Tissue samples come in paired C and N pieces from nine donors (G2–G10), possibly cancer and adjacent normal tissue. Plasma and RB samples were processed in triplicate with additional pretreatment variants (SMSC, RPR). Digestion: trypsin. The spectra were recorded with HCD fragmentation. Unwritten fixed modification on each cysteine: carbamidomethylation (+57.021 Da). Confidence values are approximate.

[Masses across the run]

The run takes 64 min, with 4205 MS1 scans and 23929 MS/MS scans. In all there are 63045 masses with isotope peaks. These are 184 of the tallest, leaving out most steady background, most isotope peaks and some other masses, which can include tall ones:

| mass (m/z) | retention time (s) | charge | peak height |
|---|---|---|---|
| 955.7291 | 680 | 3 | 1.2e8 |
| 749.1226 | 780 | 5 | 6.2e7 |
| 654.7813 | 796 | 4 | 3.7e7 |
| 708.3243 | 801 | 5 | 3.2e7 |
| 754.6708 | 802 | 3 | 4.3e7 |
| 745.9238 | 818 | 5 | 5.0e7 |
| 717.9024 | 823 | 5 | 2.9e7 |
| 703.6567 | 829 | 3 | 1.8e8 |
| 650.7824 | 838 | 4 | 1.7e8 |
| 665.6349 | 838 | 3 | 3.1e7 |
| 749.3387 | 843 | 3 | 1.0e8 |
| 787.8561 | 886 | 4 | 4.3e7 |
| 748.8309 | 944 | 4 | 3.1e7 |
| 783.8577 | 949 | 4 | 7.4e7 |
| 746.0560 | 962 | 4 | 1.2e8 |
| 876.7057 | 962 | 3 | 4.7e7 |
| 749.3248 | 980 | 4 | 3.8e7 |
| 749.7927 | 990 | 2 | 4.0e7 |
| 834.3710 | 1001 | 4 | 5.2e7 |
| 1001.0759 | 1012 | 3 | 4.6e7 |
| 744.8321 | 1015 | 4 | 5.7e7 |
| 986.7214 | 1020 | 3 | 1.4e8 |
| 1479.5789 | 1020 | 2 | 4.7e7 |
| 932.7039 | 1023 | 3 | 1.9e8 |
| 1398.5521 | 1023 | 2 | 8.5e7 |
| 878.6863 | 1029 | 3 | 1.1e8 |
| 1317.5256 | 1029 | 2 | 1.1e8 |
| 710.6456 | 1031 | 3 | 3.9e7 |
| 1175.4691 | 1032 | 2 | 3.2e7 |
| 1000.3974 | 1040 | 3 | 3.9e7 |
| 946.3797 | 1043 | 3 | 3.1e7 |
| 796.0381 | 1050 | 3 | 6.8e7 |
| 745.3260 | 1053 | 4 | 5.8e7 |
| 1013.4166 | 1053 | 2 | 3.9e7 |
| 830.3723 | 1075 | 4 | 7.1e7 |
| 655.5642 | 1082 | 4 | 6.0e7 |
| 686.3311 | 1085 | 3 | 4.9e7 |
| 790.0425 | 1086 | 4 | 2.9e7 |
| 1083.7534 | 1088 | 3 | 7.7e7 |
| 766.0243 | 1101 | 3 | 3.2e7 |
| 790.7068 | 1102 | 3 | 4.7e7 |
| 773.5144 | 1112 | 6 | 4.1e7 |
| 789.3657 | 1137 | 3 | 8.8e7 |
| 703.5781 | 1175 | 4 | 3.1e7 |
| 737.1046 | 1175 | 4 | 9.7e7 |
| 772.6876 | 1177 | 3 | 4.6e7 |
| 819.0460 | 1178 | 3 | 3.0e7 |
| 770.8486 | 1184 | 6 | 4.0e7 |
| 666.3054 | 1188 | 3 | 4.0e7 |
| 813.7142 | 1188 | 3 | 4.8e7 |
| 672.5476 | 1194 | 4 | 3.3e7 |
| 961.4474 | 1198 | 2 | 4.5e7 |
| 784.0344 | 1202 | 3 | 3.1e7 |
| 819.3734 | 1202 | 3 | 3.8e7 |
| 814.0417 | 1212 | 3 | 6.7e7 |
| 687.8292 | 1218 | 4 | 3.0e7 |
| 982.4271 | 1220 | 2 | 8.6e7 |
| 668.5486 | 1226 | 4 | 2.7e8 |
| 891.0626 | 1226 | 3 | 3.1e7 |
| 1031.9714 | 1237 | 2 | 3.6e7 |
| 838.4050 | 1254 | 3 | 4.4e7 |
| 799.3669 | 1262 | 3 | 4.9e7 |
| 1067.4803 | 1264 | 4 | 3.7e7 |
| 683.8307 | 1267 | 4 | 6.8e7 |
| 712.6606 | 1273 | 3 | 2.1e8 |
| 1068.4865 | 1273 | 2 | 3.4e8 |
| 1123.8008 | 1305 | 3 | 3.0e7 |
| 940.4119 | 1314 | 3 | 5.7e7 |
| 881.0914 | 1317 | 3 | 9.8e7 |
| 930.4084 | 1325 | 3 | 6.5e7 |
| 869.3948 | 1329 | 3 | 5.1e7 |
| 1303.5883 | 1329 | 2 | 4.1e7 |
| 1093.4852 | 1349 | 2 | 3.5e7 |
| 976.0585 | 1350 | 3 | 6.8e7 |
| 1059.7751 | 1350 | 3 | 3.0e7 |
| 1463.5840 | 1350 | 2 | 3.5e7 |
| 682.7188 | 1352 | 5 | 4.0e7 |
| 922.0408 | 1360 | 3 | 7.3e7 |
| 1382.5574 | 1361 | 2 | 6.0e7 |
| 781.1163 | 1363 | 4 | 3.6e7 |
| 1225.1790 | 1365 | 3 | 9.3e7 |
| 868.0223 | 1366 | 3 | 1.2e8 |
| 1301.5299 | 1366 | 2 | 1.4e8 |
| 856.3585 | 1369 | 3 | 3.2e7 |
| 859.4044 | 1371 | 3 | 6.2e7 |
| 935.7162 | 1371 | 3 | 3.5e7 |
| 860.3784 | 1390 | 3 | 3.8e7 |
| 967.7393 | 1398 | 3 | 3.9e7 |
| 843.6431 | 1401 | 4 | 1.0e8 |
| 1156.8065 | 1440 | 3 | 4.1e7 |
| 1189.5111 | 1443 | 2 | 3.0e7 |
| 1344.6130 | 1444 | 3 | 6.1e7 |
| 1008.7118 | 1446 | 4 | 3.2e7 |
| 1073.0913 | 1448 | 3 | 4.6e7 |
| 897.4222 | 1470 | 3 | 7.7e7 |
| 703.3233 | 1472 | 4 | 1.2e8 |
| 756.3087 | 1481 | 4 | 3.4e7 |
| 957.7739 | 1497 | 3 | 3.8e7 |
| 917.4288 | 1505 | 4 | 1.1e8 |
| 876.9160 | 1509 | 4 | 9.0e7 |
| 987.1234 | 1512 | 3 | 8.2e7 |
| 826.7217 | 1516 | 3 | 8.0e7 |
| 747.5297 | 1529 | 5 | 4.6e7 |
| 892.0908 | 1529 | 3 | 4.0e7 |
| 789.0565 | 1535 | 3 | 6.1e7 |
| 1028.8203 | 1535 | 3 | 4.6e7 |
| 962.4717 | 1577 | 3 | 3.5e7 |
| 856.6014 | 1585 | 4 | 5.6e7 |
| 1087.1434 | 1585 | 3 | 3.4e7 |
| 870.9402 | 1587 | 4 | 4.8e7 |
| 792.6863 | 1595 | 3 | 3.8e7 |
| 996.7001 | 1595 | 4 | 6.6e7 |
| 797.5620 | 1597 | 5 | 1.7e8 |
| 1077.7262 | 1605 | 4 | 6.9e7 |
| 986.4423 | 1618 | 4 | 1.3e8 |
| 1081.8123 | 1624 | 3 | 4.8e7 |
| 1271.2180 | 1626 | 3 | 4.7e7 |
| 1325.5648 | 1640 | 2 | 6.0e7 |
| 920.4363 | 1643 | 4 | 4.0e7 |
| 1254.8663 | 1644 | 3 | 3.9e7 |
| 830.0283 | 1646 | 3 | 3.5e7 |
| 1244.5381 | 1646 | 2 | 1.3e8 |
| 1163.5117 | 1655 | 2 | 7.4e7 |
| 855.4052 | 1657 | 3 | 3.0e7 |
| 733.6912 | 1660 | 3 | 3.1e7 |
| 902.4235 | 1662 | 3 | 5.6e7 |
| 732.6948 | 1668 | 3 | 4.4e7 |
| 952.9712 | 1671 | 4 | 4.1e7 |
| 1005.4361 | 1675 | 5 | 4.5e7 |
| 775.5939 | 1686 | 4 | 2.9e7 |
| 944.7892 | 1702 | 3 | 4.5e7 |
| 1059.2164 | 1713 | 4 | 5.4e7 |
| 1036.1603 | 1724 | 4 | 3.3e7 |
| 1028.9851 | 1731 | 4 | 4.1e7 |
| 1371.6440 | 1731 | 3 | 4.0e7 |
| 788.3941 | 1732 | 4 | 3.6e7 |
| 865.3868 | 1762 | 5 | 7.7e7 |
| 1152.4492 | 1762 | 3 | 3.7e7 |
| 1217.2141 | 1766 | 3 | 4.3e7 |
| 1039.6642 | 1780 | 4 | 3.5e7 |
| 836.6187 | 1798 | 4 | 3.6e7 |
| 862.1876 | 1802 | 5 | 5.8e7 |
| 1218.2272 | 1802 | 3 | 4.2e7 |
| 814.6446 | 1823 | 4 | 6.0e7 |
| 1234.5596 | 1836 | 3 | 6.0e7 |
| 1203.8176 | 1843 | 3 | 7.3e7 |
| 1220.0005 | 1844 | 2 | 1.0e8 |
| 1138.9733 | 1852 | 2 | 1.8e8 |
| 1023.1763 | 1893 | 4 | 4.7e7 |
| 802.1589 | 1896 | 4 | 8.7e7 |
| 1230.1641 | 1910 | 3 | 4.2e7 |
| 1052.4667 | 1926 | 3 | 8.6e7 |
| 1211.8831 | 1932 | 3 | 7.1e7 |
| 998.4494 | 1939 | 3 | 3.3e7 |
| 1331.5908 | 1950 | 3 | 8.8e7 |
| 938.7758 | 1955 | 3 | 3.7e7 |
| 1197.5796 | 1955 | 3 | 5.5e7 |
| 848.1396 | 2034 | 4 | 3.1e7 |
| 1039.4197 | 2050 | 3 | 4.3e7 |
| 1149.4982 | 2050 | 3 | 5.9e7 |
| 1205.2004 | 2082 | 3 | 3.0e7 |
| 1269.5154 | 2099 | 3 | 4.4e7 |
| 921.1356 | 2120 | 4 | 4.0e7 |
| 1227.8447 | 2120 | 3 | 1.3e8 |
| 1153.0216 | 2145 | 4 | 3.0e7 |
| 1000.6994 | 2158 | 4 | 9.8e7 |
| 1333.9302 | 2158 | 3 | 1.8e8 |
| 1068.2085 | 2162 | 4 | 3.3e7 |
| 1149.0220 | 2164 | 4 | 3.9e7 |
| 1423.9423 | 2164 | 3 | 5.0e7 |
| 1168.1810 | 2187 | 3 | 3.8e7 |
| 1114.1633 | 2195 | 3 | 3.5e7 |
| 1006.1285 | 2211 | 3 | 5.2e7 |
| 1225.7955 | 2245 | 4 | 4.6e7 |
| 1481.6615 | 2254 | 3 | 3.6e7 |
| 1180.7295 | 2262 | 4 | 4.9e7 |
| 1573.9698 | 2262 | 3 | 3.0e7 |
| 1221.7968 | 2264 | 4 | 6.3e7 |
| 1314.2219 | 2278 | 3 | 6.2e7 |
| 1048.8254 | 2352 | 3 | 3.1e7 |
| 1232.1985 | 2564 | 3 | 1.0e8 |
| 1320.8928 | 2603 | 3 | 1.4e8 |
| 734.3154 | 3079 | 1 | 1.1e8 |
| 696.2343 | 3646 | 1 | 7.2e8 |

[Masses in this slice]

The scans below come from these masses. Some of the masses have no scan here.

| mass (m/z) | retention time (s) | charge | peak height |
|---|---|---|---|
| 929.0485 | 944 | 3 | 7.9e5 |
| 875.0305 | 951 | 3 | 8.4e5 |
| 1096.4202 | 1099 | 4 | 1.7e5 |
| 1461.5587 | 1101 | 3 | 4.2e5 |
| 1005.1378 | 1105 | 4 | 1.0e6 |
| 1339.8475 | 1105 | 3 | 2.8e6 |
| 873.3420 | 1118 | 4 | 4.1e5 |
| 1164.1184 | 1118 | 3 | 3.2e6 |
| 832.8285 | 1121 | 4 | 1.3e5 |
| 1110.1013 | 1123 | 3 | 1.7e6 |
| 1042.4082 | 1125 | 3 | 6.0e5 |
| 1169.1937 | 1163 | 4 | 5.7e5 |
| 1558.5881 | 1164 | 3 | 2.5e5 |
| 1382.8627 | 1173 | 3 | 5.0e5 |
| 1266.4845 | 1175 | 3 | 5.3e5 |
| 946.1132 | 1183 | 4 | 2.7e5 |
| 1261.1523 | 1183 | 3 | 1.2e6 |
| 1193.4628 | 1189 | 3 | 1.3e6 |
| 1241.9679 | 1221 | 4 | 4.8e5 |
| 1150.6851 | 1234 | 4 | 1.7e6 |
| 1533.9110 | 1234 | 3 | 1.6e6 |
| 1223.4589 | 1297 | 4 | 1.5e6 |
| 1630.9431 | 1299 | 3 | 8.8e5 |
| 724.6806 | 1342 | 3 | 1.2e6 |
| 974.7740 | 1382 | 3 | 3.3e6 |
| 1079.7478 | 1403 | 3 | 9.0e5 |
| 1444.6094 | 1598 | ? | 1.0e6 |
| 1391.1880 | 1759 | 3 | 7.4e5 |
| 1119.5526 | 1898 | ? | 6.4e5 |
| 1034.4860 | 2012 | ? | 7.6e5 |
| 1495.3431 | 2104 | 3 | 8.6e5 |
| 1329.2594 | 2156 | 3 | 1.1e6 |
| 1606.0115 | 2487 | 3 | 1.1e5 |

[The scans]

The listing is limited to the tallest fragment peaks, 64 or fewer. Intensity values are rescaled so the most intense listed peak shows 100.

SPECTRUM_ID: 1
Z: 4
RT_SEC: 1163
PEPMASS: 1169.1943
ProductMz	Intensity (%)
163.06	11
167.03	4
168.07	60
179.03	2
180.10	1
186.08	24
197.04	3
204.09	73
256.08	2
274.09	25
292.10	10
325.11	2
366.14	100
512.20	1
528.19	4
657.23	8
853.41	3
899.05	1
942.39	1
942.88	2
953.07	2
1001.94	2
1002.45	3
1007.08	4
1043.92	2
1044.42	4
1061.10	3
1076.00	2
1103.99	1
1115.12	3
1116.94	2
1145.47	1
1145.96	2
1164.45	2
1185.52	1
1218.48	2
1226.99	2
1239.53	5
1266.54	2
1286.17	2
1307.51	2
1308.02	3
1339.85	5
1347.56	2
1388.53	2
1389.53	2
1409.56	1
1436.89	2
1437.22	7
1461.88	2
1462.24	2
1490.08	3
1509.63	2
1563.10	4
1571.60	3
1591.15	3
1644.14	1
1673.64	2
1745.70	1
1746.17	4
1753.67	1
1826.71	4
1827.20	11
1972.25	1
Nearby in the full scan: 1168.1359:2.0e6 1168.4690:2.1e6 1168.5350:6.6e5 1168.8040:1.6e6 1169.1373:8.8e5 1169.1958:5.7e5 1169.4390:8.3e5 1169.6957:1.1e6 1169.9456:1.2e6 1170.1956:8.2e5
Peak annotations: y7 (853.41); y10 +PEC (1239.53); y15 (1826.71); HexNAc-2H2O (168.07); HexNAc-H2O (186.08); HexNAc (204.09); NeuAc-H2O (274.09); NeuAc (292.10); HexHexNAc (366.14); HexHexNAcFuc (512.20); Hex2HexNAc (528.19); HexHexNAcNeuAc (657.23); Y0++ (942.39); Y1++ (1043.92); Y1+Fuc++ (1116.94); Y2++ (1145.47); Y2+Fuc++ (1218.48); Y4++ (1307.51); Y5++ (1388.53); Y0++ iso1 (942.88); Y1++ iso1 (1044.42); Y2++ iso1 (1145.96); Y4++ iso1 (1308.02)
Peptide: GPN(+2790.00)CSEPECPGNCHLR, good

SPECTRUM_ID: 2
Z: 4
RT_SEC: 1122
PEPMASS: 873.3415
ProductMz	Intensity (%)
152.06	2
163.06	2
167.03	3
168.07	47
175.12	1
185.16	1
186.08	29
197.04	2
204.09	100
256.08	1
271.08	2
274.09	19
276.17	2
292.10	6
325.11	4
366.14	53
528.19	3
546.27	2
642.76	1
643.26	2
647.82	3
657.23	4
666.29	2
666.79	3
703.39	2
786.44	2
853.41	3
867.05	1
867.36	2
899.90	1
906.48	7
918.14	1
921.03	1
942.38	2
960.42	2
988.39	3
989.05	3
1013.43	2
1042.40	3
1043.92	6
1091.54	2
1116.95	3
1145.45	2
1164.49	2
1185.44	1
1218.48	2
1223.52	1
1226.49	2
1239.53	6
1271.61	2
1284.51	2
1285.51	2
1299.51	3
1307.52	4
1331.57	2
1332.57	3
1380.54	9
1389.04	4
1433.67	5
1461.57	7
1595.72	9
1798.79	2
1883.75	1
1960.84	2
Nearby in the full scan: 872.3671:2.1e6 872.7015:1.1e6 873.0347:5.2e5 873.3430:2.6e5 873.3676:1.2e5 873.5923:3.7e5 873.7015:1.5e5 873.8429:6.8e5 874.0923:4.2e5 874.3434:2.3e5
Peak annotations: y1 +R (175.12); y7 (853.41); y8 +C (1013.43); y10 +PE (1239.53); HexNAc-2H2O (168.07); HexNAc-H2O (186.08); HexNAc (204.09); HexHexNAc (366.14); Hex2HexNAc (528.19); Y0++ (942.38); Y1++ (1043.92); Y1+Fuc++ (1116.95); Y2++ (1145.45); Y3++ (1226.49); Y4++ (1307.52); Y0 (1883.75)
Peptide: GPNCSEPECPGNCHLR, glycosylated (about 1607 Da of glycan, composition uncertain), good

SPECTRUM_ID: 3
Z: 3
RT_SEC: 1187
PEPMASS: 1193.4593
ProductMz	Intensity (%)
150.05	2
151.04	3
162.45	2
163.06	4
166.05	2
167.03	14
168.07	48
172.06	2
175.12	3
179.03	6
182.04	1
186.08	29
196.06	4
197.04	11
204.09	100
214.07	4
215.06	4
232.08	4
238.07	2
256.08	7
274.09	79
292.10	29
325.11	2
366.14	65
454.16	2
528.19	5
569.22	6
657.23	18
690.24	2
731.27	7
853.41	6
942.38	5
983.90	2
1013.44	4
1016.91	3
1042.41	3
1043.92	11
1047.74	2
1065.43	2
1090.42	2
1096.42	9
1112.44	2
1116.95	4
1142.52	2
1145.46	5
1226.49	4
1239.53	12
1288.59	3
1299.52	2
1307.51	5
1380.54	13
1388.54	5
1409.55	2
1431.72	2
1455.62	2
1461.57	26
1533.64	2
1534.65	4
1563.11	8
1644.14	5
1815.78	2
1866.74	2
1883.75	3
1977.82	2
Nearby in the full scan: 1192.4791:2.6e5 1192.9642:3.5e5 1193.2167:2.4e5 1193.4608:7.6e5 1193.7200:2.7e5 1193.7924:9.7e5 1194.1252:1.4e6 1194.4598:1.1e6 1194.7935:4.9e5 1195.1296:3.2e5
Peak annotations: y1 +R (175.12); y7 (853.41); y8 +C (1013.44); y10 +PE (1239.53); y12 +SE (1455.62); HexNAc-2H2O (168.07); HexNAc-H2O (186.08); HexNAc (204.09); NeuAc-H2O (274.09); NeuAc (292.10); HexHexNAc (366.14); Hex2HexNAc (528.19); HexHexNAcNeuAc (657.23); Y0++ (942.38); Y1++ (1043.92); Y1+Fuc++ (1116.95); Y2++ (1145.46); Y3++ (1226.49); Y4++ (1307.51); Y5++ (1388.54); Y0 (1883.75)
Peptide: GPN(+1694.60)CSEPECPGNCHLR, good

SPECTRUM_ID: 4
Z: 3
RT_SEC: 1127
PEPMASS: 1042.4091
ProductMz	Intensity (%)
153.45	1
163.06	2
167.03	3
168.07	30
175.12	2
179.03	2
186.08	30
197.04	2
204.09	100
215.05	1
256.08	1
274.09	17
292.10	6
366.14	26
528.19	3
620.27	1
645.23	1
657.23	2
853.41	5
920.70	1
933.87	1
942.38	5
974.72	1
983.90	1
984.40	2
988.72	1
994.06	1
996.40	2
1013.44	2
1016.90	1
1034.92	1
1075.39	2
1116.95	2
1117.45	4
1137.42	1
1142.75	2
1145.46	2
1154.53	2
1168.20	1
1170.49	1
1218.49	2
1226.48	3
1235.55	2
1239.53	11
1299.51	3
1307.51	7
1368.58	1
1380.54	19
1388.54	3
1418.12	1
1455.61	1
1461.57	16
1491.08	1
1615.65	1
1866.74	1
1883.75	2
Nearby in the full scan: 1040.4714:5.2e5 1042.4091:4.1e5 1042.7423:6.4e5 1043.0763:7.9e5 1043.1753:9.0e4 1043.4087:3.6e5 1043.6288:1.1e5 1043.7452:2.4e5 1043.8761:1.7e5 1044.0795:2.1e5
Peak annotations: y1 +R (175.12); y7 (853.41); y8 +C (1013.44); y10 +PE (1239.53); y10++ (620.27); y11 +E (1368.58); y12 +S (1455.61); y13 +C (1615.65); b6 (645.23); y8-NH3 (996.40); HexNAc-2H2O (168.07); HexNAc-H2O (186.08); HexNAc (204.09); HexHexNAc (366.14); Hex2HexNAc (528.19); Y0++ (942.38); Y1+Fuc++ (1116.95); Y2++ (1145.46); Y2+Fuc++ (1218.49); Y3++ (1226.48); Y4++ (1307.51); Y5++ (1388.54); Y0 (1883.75); Y1+Fuc++ iso1 (1117.45)
Peptide: GPNCSEPECPGNCHLR, glycosylated (about 1241 Da of glycan, composition uncertain), good

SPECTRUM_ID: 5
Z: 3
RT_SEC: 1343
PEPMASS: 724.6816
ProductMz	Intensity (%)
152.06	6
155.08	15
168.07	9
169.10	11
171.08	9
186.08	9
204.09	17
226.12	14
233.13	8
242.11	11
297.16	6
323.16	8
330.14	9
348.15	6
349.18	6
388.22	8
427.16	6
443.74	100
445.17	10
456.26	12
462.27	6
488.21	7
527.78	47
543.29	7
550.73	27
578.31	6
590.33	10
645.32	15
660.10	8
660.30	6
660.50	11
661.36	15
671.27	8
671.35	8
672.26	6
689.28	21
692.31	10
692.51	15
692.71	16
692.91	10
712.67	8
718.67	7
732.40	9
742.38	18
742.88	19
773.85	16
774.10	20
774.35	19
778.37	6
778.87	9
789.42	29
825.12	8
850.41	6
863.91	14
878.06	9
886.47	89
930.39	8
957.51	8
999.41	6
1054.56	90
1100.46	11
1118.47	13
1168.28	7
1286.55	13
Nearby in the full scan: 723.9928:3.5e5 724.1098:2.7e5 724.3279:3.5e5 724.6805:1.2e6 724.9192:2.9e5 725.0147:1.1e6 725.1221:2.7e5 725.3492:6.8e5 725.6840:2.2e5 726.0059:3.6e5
Peak annotations: y3 +SSR (349.18); y4 +L (462.27); y5 +Q (590.33); y6 +A (661.36); y7 +A (732.40); y8 +G (789.42); y9 +P (886.47); y9++ (443.74); y10 +A (957.51); y11 +P (1054.56); y11++ (527.78); y12++ +T (578.31); y16++ (742.38); b6 (488.21); b8 +SN (689.28); b11 +PGS (930.39); b13 +ST (1118.47); b15 +PA (1286.55); b8-H2O (671.27); b8-NH3 (672.26); b12-H2O (999.41); b13-H2O (1100.46); p-H2O+++ (718.67); internal PG (155.08); internal PA (169.10); internal APG (226.12); internal PGS (242.11); internal APGA (297.16); internal QSN (330.14); y16++ iso1 (742.88)
Peptide: ASSGGQSNPGSSTPAPGAAQLSSR, firm

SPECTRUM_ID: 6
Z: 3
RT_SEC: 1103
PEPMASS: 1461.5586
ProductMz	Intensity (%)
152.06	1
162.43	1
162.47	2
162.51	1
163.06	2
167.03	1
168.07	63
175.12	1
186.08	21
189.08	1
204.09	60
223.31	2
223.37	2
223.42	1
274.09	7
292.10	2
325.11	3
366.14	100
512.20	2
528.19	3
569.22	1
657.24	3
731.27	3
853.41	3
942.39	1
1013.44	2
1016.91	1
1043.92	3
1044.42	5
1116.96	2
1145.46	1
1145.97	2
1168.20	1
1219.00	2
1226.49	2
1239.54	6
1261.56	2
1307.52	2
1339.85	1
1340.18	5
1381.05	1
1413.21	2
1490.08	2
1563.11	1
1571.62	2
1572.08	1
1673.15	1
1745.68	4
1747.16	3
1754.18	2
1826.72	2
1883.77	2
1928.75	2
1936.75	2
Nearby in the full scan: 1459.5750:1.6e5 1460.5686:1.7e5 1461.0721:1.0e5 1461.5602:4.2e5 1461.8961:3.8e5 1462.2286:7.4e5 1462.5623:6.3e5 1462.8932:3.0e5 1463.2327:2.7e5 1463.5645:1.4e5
Peak annotations: y1 +R (175.12); y7 (853.41); y8 +C (1013.44); y10 +PE (1239.54); y15 (1826.72); HexNAc-2H2O (168.07); HexNAc-H2O (186.08); HexNAc (204.09); HexHexNAc (366.14); HexHexNAcFuc (512.20); Hex2HexNAc (528.19); Y0++ (942.39); Y1++ (1043.92); Y1+Fuc++ (1116.96); Y2++ (1145.46); Y3++ (1226.49); Y4++ (1307.52); Y0 (1883.77); Y1++ iso1 (1044.42); Y2++ iso1 (1145.97)
Peptide: GPNCSEPECPGNCHLR plus an N-glycan near 2499 Da; its composition is open, good

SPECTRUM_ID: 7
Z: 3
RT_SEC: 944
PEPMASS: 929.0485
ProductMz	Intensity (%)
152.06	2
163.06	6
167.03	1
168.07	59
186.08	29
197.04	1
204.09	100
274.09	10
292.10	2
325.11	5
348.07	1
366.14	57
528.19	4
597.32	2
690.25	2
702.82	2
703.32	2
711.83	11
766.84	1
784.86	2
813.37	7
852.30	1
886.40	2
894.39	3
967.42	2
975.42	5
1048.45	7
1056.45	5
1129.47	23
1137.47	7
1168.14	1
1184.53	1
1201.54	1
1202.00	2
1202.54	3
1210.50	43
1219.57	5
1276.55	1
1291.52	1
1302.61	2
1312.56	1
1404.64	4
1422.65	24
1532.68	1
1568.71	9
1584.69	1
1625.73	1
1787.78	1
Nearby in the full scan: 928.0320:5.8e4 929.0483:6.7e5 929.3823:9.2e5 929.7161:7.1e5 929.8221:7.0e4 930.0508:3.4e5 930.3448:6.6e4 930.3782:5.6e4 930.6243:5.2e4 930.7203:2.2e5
Peak annotations: nothing assigned
Peptide: unknown

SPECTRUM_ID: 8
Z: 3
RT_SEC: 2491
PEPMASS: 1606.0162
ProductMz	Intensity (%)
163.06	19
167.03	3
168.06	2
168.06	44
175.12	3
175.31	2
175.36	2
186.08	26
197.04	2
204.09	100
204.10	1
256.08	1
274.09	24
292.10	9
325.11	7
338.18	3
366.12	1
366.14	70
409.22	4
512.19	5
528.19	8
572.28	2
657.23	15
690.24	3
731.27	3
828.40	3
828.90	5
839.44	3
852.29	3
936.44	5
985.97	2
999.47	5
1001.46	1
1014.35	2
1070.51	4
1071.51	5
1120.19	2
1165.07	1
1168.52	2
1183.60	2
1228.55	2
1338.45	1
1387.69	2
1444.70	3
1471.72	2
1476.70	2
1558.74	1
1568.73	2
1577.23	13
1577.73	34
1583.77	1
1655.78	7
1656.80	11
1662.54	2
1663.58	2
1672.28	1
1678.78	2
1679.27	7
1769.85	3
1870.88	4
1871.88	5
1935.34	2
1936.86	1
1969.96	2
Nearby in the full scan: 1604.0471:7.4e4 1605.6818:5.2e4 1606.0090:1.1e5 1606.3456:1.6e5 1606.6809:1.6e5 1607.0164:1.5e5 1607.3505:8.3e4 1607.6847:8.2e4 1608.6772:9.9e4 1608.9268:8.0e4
Peak annotations: y1 +R (175.12); y2 +Y (338.18); y3 +A (409.22); y4 +Y (572.28); y7 +GPL (839.44); y8 +C (999.47); y9 +A (1070.51); y10 +L (1183.60); y13 +GGF (1444.70); y14 +N (1558.74); y15 +P (1655.78); y15++ (828.40); y16 +N (1769.85); y17 +T (1870.88); y18 +V (1969.96); HexNAc-2H2O (168.06); HexNAc-H2O (186.08); HexNAc (204.09); HexHexNAc (366.14); Hex2HexNAc (528.19); Y1++ (1577.23); Y2++ (1678.78); y9 iso1 (1071.51); Y1++ iso1 (1577.73); y15 iso1 (1656.80); Y2++ iso1 (1679.27); y17 iso1 (1871.88)
Peptide: ENMTFGSTLVTNPNGGFLACGPLYAYR carrying about 1865 Da of N-glycan of unsettled composition, taking the precursor as the M+1 isotope peak, good

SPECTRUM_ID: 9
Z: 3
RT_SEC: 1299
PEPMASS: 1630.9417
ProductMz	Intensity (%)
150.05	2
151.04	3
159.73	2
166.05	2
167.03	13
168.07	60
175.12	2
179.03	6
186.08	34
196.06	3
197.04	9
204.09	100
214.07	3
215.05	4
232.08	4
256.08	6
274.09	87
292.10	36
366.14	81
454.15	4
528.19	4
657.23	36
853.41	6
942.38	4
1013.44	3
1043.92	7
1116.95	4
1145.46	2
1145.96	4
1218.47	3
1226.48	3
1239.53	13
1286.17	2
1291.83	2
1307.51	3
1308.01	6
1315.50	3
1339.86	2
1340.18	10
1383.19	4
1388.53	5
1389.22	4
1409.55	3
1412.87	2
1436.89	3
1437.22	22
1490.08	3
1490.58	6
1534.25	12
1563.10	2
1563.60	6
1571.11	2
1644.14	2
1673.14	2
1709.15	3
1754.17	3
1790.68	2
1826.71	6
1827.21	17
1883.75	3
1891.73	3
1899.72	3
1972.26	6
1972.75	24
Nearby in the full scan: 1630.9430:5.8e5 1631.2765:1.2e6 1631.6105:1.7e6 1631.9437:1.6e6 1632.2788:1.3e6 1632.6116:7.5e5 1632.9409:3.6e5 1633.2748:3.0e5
Peak annotations: y1 +R (175.12); y7 (853.41); y8 +C (1013.44); y10 +PE (1239.53); HexNAc-2H2O (168.07); HexNAc-H2O (186.08); HexNAc (204.09); NeuAc-H2O (274.09); NeuAc (292.10); HexHexNAc (366.14); Hex2HexNAc (528.19); HexHexNAcNeuAc (657.23); Y0++ (942.38); Y1++ (1043.92); Y1+Fuc++ (1116.95); Y2++ (1145.46); Y3++ (1226.48); Y4++ (1307.51); Y5++ (1388.53); Y0 (1883.75); Y2++ iso1 (1145.96); Y4++ iso1 (1308.01)
Peptide: GPN(+3007.06)CSEPECPGNCHLR, good

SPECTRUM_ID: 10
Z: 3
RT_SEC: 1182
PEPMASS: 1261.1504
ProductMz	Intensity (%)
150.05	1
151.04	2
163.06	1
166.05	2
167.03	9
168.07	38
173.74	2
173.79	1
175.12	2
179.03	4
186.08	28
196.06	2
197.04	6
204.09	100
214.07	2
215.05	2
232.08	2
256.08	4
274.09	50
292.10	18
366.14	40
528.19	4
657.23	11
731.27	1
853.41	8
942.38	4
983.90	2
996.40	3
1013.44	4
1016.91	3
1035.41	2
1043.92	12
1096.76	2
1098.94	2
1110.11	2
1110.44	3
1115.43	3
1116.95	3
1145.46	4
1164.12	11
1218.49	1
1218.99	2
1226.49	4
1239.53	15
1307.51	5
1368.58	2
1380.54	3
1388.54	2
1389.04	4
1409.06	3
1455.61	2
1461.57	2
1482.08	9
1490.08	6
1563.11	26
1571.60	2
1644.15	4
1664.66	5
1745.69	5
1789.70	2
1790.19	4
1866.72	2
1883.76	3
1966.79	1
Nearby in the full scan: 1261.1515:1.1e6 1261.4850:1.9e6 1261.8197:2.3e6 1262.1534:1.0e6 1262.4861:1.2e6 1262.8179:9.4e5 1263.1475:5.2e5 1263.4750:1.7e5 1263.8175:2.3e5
Peak annotations: y1 +R (175.12); y7 (853.41); y8 +C (1013.44); y10 +PE (1239.53); y11 +E (1368.58); y12 +S (1455.61); HexNAc-2H2O (168.07); HexNAc-H2O (186.08); HexNAc (204.09); NeuAc-H2O (274.09); NeuAc (292.10); HexHexNAc (366.14); Hex2HexNAc (528.19); HexHexNAcNeuAc (657.23); Y0++ (942.38); Y1++ (1043.92); Y1+Fuc++ (1116.95); Y2++ (1145.46); Y2+Fuc++ (1218.49); Y3++ (1226.49); Y4++ (1307.51); Y5++ (1388.54); Y0 (1883.76); Y2+Fuc++ iso1 (1218.99); Y5++ iso1 (1389.04)
Peptide: GPN(+1897.68)CSEPECPGNCHLR, good

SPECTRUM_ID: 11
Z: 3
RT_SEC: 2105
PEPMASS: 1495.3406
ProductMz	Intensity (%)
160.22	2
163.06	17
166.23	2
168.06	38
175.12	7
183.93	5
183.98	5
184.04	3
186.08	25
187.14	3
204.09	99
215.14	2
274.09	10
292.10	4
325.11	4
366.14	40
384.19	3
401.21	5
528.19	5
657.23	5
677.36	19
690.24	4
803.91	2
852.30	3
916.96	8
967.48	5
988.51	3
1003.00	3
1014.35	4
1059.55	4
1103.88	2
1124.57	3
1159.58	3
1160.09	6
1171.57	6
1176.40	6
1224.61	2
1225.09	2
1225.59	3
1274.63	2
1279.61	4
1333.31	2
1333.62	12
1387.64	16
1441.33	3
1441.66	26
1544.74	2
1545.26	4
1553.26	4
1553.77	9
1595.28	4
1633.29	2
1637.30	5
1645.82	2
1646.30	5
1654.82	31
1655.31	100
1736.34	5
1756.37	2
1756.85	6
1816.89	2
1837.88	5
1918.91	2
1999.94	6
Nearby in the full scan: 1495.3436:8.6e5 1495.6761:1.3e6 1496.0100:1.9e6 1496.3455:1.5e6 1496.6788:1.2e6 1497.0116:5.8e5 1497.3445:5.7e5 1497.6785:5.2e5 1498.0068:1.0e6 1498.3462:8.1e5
Peak annotations: nothing assigned
Peptide: no peptide assigned

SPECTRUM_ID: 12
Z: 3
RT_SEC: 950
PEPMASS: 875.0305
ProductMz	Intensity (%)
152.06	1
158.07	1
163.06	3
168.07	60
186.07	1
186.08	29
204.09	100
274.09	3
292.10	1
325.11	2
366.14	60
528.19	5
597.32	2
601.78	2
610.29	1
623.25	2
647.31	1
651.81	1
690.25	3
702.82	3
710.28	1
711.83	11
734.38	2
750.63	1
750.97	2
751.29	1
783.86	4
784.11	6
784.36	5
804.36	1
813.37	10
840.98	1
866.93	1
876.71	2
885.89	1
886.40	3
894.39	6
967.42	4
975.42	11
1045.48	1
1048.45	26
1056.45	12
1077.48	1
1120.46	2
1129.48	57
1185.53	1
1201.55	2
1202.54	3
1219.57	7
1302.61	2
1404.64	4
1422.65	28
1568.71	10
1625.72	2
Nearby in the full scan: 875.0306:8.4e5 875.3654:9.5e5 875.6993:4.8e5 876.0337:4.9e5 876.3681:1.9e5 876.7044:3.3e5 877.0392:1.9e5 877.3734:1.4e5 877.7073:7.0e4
Peak annotations: y5 (597.32); y6 +H (734.38); b5 (623.25); b6 +S (710.28); b9-NH3 (1056.45); HexNAc-2H2O (168.07); HexNAc-H2O (186.08); HexNAc (204.09); HexHexNAc (366.14); Hex2HexNAc (528.19); Y0++ (610.29); Y1++ (711.83); Y2++ (813.37); Y2+Fuc++ (886.40); Y3++ (894.39); Y4++ (975.42); Y0 (1219.57); Y1 (1422.65); Y1+Fuc (1568.71); Y2 (1625.72)
Peptide: ENQNHSYSLK, glycosylated (about 1404 Da of glycan, composition uncertain), good

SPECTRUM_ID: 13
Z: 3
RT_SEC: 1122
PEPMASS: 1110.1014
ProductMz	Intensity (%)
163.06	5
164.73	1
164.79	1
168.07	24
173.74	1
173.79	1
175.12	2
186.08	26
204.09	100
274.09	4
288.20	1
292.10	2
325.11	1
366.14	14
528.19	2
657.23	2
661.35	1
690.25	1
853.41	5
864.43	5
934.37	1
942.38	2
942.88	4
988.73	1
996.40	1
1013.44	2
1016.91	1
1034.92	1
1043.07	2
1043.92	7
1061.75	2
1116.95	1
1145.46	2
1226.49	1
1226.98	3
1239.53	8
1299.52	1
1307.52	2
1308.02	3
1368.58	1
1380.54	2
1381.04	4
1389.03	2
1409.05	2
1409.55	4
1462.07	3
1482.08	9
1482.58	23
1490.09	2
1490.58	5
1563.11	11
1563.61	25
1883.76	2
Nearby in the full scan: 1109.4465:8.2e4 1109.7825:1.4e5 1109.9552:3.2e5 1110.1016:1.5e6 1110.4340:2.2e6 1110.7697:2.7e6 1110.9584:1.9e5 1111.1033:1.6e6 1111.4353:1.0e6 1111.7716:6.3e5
Peak annotations: y1 +R (175.12); y2 +L (288.20); y7 (853.41); y8 +C (1013.44); y10 +PE (1239.53); y11 +E (1368.58); HexNAc-2H2O (168.07); HexNAc-H2O (186.08); HexNAc (204.09); HexHexNAc (366.14); Hex2HexNAc (528.19); Y0++ (942.38); Y1++ (1043.92); Y1+Fuc++ (1116.95); Y2++ (1145.46); Y3++ (1226.49); Y4++ (1307.52); Y0 (1883.76); Y0++ iso1 (942.88); Y3++ iso1 (1226.98); Y4++ iso1 (1308.02)
Peptide: GPNCSEPECPGNCHLR plus an N-glycan near 1445 Da; its composition is open, good

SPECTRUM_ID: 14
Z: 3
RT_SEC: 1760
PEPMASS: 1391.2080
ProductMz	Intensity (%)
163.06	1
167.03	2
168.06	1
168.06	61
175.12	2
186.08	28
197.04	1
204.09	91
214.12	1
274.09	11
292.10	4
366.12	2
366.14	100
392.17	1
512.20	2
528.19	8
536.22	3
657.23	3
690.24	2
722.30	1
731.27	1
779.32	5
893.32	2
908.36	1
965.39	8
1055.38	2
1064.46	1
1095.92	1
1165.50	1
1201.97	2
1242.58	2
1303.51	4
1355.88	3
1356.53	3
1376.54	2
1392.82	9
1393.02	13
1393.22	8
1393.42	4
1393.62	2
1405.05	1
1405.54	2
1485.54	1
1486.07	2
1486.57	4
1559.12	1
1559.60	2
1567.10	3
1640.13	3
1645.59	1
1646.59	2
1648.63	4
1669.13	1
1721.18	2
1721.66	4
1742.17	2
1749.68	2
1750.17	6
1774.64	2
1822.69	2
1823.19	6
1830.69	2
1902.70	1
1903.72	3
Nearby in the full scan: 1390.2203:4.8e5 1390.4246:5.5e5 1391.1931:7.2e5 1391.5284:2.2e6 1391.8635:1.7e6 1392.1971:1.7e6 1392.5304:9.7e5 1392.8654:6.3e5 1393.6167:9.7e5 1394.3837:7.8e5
Peak annotations: y1 +R (175.12); y3 +GC (392.17); y5 +GS (536.22); y6 +W (722.30); y7 +G (779.32); y8 +E (908.36); y9 +G (965.39); y10 +V (1064.46); y11 +T (1165.50); y14 +CCC (1645.59); y15 +E (1774.64); y16 +Q (1902.70); b2 +NV (214.12); HexNAc-2H2O (168.06); HexNAc-H2O (186.08); HexNAc (204.09); HexHexNAc (366.14); HexHexNAcFuc (512.20); Hex2HexNAc (528.19); Y0++ (1201.97); Y1++ (1303.51); Y1+Fuc++ (1376.54); Y2++ (1405.05); Y3++ (1486.07); Y4++ (1567.10); Y2++ iso1 (1405.54); Y3++ iso1 (1486.57); y14 iso1 (1646.59)
Peptide: NVTWQECCCTVGEGWGSGCR plus an N-glycan near 1769 Da; its composition is open, good

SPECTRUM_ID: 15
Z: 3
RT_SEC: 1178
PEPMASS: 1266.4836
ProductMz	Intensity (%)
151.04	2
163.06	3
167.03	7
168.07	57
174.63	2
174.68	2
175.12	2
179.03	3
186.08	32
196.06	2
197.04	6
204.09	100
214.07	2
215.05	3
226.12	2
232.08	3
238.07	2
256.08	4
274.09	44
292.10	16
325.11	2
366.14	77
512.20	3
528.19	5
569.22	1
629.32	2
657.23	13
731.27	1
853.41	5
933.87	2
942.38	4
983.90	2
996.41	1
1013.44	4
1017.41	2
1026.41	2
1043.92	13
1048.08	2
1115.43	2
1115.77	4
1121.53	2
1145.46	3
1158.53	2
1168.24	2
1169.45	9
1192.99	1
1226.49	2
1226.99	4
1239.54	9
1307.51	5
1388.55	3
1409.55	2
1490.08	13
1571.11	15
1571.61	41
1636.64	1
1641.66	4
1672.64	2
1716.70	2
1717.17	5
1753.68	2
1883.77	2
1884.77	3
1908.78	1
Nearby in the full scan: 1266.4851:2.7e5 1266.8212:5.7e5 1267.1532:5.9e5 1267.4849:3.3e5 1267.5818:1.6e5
Peak annotations: y1 +R (175.12); y7 (853.41); y8 +C (1013.44); y10 +PE (1239.54); y8-NH3 (996.41); HexNAc-2H2O (168.07); HexNAc-H2O (186.08); HexNAc (204.09); NeuAc-H2O (274.09); NeuAc (292.10); HexHexNAc (366.14); Hex2HexNAc (528.19); HexHexNAcNeuAc (657.23); Y0++ (942.38); Y1++ (1043.92); Y2++ (1145.46); Y3++ (1226.49); Y4++ (1307.51); Y5++ (1388.55); Y0 (1883.77); Y3++ iso1 (1226.99); Y0 iso1 (1884.77)
Peptide: GPNCSEPECPGNCHLR, glycosylated (about 1914 Da of glycan, composition uncertain), good

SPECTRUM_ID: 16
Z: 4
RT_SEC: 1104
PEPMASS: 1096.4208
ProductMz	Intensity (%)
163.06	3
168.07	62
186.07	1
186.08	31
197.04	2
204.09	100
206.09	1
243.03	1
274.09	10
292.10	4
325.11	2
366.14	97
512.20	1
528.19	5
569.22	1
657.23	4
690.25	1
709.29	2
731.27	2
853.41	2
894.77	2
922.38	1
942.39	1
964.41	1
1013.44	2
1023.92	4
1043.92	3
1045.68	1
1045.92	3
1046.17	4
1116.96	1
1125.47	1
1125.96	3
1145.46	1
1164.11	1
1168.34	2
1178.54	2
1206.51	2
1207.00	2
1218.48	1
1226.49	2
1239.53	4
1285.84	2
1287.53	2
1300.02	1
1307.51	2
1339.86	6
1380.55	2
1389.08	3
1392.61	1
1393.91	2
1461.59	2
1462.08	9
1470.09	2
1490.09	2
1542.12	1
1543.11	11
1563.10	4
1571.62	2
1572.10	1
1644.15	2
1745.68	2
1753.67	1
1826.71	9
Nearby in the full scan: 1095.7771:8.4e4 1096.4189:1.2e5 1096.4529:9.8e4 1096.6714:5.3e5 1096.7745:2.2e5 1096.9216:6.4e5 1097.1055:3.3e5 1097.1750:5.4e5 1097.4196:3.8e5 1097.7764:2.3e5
Peak annotations: y7 (853.41); y8 +C (1013.44); y10 +PE (1239.53); y15 (1826.71); y9-NH3 (1125.47); HexNAc-2H2O (168.07); HexNAc-H2O (186.08); HexNAc (204.09); HexHexNAc (366.14); HexHexNAcFuc (512.20); Hex2HexNAc (528.19); Y0++ (942.39); Y1++ (1043.92); Y1+Fuc++ (1116.96); Y2++ (1145.46); Y2+Fuc++ (1218.48); Y3++ (1226.49); Y4++ (1307.51)
Peptide: GPNCSEPECPGNCHLR plus an N-glycan near 2499 Da; its composition is open, good

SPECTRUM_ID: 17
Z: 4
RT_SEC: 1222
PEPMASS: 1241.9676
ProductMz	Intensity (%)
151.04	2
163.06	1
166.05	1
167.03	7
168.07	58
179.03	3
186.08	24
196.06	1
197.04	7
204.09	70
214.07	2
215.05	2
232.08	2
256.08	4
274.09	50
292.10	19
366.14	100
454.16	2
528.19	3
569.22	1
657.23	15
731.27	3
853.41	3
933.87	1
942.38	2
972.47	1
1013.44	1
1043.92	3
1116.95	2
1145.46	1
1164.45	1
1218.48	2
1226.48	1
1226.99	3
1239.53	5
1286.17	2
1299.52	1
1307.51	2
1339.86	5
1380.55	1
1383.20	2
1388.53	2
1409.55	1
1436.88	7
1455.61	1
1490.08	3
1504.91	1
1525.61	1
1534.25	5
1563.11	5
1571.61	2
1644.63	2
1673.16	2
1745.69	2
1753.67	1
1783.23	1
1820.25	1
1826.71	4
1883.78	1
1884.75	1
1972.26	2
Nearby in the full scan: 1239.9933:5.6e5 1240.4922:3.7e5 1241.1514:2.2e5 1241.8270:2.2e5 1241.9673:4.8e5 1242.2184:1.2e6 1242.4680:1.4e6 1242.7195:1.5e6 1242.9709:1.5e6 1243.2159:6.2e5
Peak annotations: y7 (853.41); y8 +C (1013.44); y10 +PE (1239.53); y12 +SE (1455.61); HexNAc-2H2O (168.07); HexNAc-H2O (186.08); HexNAc (204.09); NeuAc-H2O (274.09); NeuAc (292.10); HexHexNAc (366.14); Hex2HexNAc (528.19); HexHexNAcNeuAc (657.23); Y0++ (942.38); Y1++ (1043.92); Y1+Fuc++ (1116.95); Y2++ (1145.46); Y2+Fuc++ (1218.48); Y3++ (1226.48); Y4++ (1307.51); Y5++ (1388.53); Y3++ iso1 (1226.99)
Peptide: GPN(+3081.09)CSEPECPGNCHLR, good

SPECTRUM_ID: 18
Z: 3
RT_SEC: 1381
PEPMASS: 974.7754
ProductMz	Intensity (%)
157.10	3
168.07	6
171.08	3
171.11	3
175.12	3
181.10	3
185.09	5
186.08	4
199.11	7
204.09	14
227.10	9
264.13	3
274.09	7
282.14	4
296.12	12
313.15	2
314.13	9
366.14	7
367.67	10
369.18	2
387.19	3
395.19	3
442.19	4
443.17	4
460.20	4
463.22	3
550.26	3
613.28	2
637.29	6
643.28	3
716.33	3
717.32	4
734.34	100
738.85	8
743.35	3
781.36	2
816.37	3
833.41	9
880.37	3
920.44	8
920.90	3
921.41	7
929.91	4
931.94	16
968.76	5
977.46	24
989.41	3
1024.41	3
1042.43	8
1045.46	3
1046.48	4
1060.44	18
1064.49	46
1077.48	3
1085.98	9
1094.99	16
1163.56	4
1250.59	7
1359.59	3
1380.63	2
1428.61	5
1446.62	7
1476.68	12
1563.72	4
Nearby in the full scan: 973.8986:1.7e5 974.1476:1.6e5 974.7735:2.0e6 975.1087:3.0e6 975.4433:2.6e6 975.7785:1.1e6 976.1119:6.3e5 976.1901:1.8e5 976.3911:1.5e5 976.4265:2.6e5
Peak annotations: y1 +R (175.12); y5 (463.22); y6 +S (550.26); y7 +S (637.29); y8 +P (734.34); y8++ (367.67); y9 +V (833.41); y10 +S (920.44); y11 +G (977.46); y12 +S (1064.49); y13 +V (1163.56); y14 +S (1250.59); y16 +PE (1476.68); y16++ (738.85); y17 +S (1563.72); y20++ +PTT (931.94); b4 (460.20); b9 (989.41); b10 +A (1060.44); b13 +PTT (1359.59); b14 +S (1446.62); b17++ +PES (880.37); b18++ +V (929.91); b21++ +SGS (1045.46); b22++ +V (1094.99); y8-H2O (716.33); y8-NH3 (717.32); y12-H2O (1046.48); b4-H2O (442.19); b4-NH3 (443.17); b6-NH3++ (314.13); b10-H2O (1042.43); b14-H2O (1428.61); b18-H2O++ (920.90); b22-H2O++ (1085.98); p-H2O+++ (968.76); internal SP-CO (157.10); internal PT-CO (171.11); internal PT-H2O (181.10); internal SP (185.09); internal PT (199.11); internal PE (227.10); internal PTTS (387.19); internal PTTSPE (613.28)
Peptide: EDKSPSEESAPTTSPESVSGSVPSSGSSGR, firm

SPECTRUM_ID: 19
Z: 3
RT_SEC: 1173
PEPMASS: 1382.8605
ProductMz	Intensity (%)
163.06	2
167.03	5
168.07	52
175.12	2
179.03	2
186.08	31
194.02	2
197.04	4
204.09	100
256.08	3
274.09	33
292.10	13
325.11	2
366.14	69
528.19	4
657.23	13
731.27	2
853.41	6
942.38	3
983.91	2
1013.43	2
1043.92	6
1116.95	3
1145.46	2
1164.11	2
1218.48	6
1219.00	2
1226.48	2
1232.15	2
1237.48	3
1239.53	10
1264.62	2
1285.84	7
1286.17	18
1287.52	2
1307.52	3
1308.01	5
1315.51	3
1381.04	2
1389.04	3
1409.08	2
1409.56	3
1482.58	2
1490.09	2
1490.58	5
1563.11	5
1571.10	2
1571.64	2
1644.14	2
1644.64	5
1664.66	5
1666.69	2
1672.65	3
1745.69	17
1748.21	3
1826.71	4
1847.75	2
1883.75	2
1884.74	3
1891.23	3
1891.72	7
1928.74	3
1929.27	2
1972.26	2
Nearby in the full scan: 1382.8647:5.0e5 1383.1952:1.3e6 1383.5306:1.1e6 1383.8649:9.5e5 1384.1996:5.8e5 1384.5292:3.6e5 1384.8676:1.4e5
Peak annotations: y1 +R (175.12); y7 (853.41); y8 +C (1013.43); y10 +PE (1239.53); HexNAc-2H2O (168.07); HexNAc-H2O (186.08); HexNAc (204.09); NeuAc-H2O (274.09); NeuAc (292.10); HexHexNAc (366.14); Hex2HexNAc (528.19); HexHexNAcNeuAc (657.23); Y0++ (942.38); Y1++ (1043.92); Y1+Fuc++ (1116.95); Y2++ (1145.46); Y3++ (1226.48); Y4++ (1307.52); Y0 (1883.75); Y4++ iso1 (1308.01); Y0 iso1 (1884.74)
Peptide: GPN(+2262.81)CSEPECPGNCHLR, good

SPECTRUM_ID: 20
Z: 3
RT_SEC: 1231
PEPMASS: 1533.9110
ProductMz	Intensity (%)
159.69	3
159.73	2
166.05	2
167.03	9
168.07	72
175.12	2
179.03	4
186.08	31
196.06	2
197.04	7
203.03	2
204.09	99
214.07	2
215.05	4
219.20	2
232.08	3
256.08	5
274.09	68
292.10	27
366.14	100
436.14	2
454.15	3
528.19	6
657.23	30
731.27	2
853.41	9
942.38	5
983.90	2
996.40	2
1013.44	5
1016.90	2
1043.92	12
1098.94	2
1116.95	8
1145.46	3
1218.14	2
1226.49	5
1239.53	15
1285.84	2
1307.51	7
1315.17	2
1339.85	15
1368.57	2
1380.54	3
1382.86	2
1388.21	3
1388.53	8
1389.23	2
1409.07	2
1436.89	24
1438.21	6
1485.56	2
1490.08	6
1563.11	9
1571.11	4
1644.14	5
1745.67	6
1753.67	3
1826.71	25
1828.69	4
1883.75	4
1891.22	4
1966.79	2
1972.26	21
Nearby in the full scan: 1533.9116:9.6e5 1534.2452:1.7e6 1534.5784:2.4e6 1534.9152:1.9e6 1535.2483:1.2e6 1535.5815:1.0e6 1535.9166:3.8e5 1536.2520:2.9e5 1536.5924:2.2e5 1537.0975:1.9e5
Peak annotations: y1 +R (175.12); y7 (853.41); y8 +C (1013.44); y10 +PE (1239.53); y11 +E (1368.57); y15 (1826.71); y8-NH3 (996.40); HexNAc-2H2O (168.07); HexNAc-H2O (186.08); HexNAc (204.09); NeuAc-H2O (274.09); NeuAc (292.10); HexHexNAc (366.14); Hex2HexNAc (528.19); HexHexNAcNeuAc (657.23); Y0++ (942.38); Y1++ (1043.92); Y1+Fuc++ (1116.95); Y2++ (1145.46); Y3++ (1226.49); Y4++ (1307.51); Y5++ (1388.53); Y0 (1883.75)
Peptide: GPN(+2715.96)CSEPECPGNCHLR, good

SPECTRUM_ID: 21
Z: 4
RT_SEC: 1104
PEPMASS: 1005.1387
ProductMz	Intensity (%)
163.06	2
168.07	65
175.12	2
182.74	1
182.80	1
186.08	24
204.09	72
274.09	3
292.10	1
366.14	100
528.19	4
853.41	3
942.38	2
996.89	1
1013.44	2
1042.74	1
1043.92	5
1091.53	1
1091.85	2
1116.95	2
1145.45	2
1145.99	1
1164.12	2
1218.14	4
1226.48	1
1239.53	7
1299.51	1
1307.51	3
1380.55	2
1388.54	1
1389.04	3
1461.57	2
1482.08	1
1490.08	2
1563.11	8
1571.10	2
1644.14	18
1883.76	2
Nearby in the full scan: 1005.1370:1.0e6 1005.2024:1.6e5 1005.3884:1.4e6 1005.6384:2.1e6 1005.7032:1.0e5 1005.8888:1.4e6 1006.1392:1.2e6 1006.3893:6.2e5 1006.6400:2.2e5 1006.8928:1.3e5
Peak annotations: y1 +R (175.12); y7 (853.41); y8 +C (1013.44); y10 +PE (1239.53); HexNAc-2H2O (168.07); HexNAc-H2O (186.08); HexNAc (204.09); HexHexNAc (366.14); Hex2HexNAc (528.19); Y0++ (942.38); Y1++ (1043.92); Y1+Fuc++ (1116.95); Y2++ (1145.45); Y3++ (1226.48); Y4++ (1307.51); Y5++ (1388.54); Y0 (1883.76); Y5++ iso1 (1389.04)
Peptide: GPNCSEPECPGNCHLR with an N-glycan of about 2134 Da, composition not settled, good

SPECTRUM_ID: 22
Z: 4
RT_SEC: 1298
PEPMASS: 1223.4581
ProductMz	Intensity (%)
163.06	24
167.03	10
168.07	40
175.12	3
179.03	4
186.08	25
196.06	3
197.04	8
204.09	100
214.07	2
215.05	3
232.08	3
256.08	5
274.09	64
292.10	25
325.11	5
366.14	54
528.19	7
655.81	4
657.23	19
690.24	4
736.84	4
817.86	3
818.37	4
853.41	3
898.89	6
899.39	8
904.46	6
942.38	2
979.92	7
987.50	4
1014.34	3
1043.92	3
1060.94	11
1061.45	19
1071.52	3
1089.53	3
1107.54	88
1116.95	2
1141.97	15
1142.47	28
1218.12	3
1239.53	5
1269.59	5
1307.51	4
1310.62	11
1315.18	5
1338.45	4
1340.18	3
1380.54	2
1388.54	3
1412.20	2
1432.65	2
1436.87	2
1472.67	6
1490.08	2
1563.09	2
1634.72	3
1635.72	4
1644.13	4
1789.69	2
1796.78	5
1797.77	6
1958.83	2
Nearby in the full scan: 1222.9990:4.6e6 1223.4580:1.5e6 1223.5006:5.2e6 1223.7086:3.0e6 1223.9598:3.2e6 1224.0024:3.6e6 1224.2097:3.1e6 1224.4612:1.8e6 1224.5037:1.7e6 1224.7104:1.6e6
Peak annotations: y1 +R (175.12); y7 (853.41); y9 +EC (1142.47); y10 +P (1239.53); b9-NH3 (1014.34); HexNAc-2H2O (168.07); HexNAc-H2O (186.08); HexNAc (204.09); NeuAc-H2O (274.09); NeuAc (292.10); HexHexNAc (366.14); Hex2HexNAc (528.19); HexHexNAcNeuAc (657.23); Y0++ (942.38); Y1++ (1043.92); Y1+Fuc++ (1116.95); Y4++ (1307.51); Y5++ (1388.54)
Peptide: GPN(+3007.06)CSEPECPGNCHLR, good

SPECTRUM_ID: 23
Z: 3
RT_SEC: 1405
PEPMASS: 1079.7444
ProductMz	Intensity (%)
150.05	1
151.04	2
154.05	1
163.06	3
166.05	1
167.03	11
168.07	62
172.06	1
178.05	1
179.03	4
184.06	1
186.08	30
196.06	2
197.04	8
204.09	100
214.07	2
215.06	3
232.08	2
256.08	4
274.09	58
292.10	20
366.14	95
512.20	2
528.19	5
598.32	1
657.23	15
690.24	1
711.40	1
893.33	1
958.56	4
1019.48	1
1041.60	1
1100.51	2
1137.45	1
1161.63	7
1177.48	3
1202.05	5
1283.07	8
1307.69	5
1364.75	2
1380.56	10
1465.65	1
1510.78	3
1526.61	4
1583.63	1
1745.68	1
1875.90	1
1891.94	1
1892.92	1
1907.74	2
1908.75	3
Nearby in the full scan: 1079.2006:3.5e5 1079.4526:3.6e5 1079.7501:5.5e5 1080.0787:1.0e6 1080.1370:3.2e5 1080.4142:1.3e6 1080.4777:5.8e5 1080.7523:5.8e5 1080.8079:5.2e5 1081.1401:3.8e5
Peak annotations: nothing assigned
Peptide: no reliable match

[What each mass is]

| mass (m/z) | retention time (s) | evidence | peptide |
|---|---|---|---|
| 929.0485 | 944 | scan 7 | not assigned |
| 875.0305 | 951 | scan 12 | ENQNHSYSLK carrying about 1404 Da of N-glycan of unsettled composition |
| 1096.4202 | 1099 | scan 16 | GPNCSEPECPGNCHLR plus an N-glycan near 2499 Da; its composition is open |
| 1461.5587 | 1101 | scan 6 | GPNCSEPECPGNCHLR plus an N-glycan near 2499 Da; its composition is open |
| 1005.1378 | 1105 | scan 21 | GPNCSEPECPGNCHLR with an N-glycan of about 2134 Da, composition not settled |
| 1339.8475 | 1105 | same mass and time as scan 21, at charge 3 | GPNCSEPECPGNCHLR with an N-glycan of about 2134 Da, composition not settled |
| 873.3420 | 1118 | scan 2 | GPNCSEPECPGNCHLR, glycosylated (about 1607 Da of glycan, composition uncertain) |
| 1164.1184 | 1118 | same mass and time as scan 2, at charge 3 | GPNCSEPECPGNCHLR with an N-glycan of about 1607 Da, composition not settled |
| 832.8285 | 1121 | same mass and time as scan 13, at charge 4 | GPNCSEPECPGNCHLR plus an N-glycan near 1445 Da; its composition is open |
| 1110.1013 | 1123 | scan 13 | GPNCSEPECPGNCHLR with an N-glycan of about 1445 Da, composition not settled |
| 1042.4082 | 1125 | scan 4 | GPNCSEPECPGNCHLR carrying about 1241 Da of N-glycan of unsettled composition |
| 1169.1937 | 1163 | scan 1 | GPN(+2790.00)CSEPECPGNCHLR |
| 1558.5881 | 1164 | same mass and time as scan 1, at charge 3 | GPN(+2790.00)CSEPECPGNCHLR |
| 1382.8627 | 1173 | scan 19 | GPN(+2262.81)CSEPECPGNCHLR |
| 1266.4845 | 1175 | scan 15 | GPNCSEPECPGNCHLR with an N-glycan of about 1914 Da, composition not settled |
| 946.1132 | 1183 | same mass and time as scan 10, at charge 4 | GPN(+1897.68)CSEPECPGNCHLR |
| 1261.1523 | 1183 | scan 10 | GPN(+1897.68)CSEPECPGNCHLR |
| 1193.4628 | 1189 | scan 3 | GPN(+1694.60)CSEPECPGNCHLR |
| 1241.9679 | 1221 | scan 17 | GPN(+3081.09)CSEPECPGNCHLR |
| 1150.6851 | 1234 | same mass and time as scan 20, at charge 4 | GPN(+2715.96)CSEPECPGNCHLR |
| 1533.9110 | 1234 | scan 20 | GPN(+2715.96)CSEPECPGNCHLR |
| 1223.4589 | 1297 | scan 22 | GPN(+3007.06)CSEPECPGNCHLR |
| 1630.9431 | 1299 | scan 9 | GPN(+3007.06)CSEPECPGNCHLR |
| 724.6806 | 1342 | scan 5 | ASSGGQSNPGSSTPAPGAAQLSSR |
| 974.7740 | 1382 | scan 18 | EDKSPSEESAPTTSPESVSGSVPSSGSSGR |
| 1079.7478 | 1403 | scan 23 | not assigned |
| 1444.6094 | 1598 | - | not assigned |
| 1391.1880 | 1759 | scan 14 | NVTWQECCCTVGEGWGSGCR carrying about 1769 Da of N-glycan of unsettled composition |
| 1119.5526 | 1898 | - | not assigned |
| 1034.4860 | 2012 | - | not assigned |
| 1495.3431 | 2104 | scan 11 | not assigned |
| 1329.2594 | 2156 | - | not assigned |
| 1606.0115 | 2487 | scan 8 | ENMTFGSTLVTNPNGGFLACGPLYAYR, glycosylated (about 1865 Da of glycan, composition uncertain), taking the precursor as the M+1 isotope peak |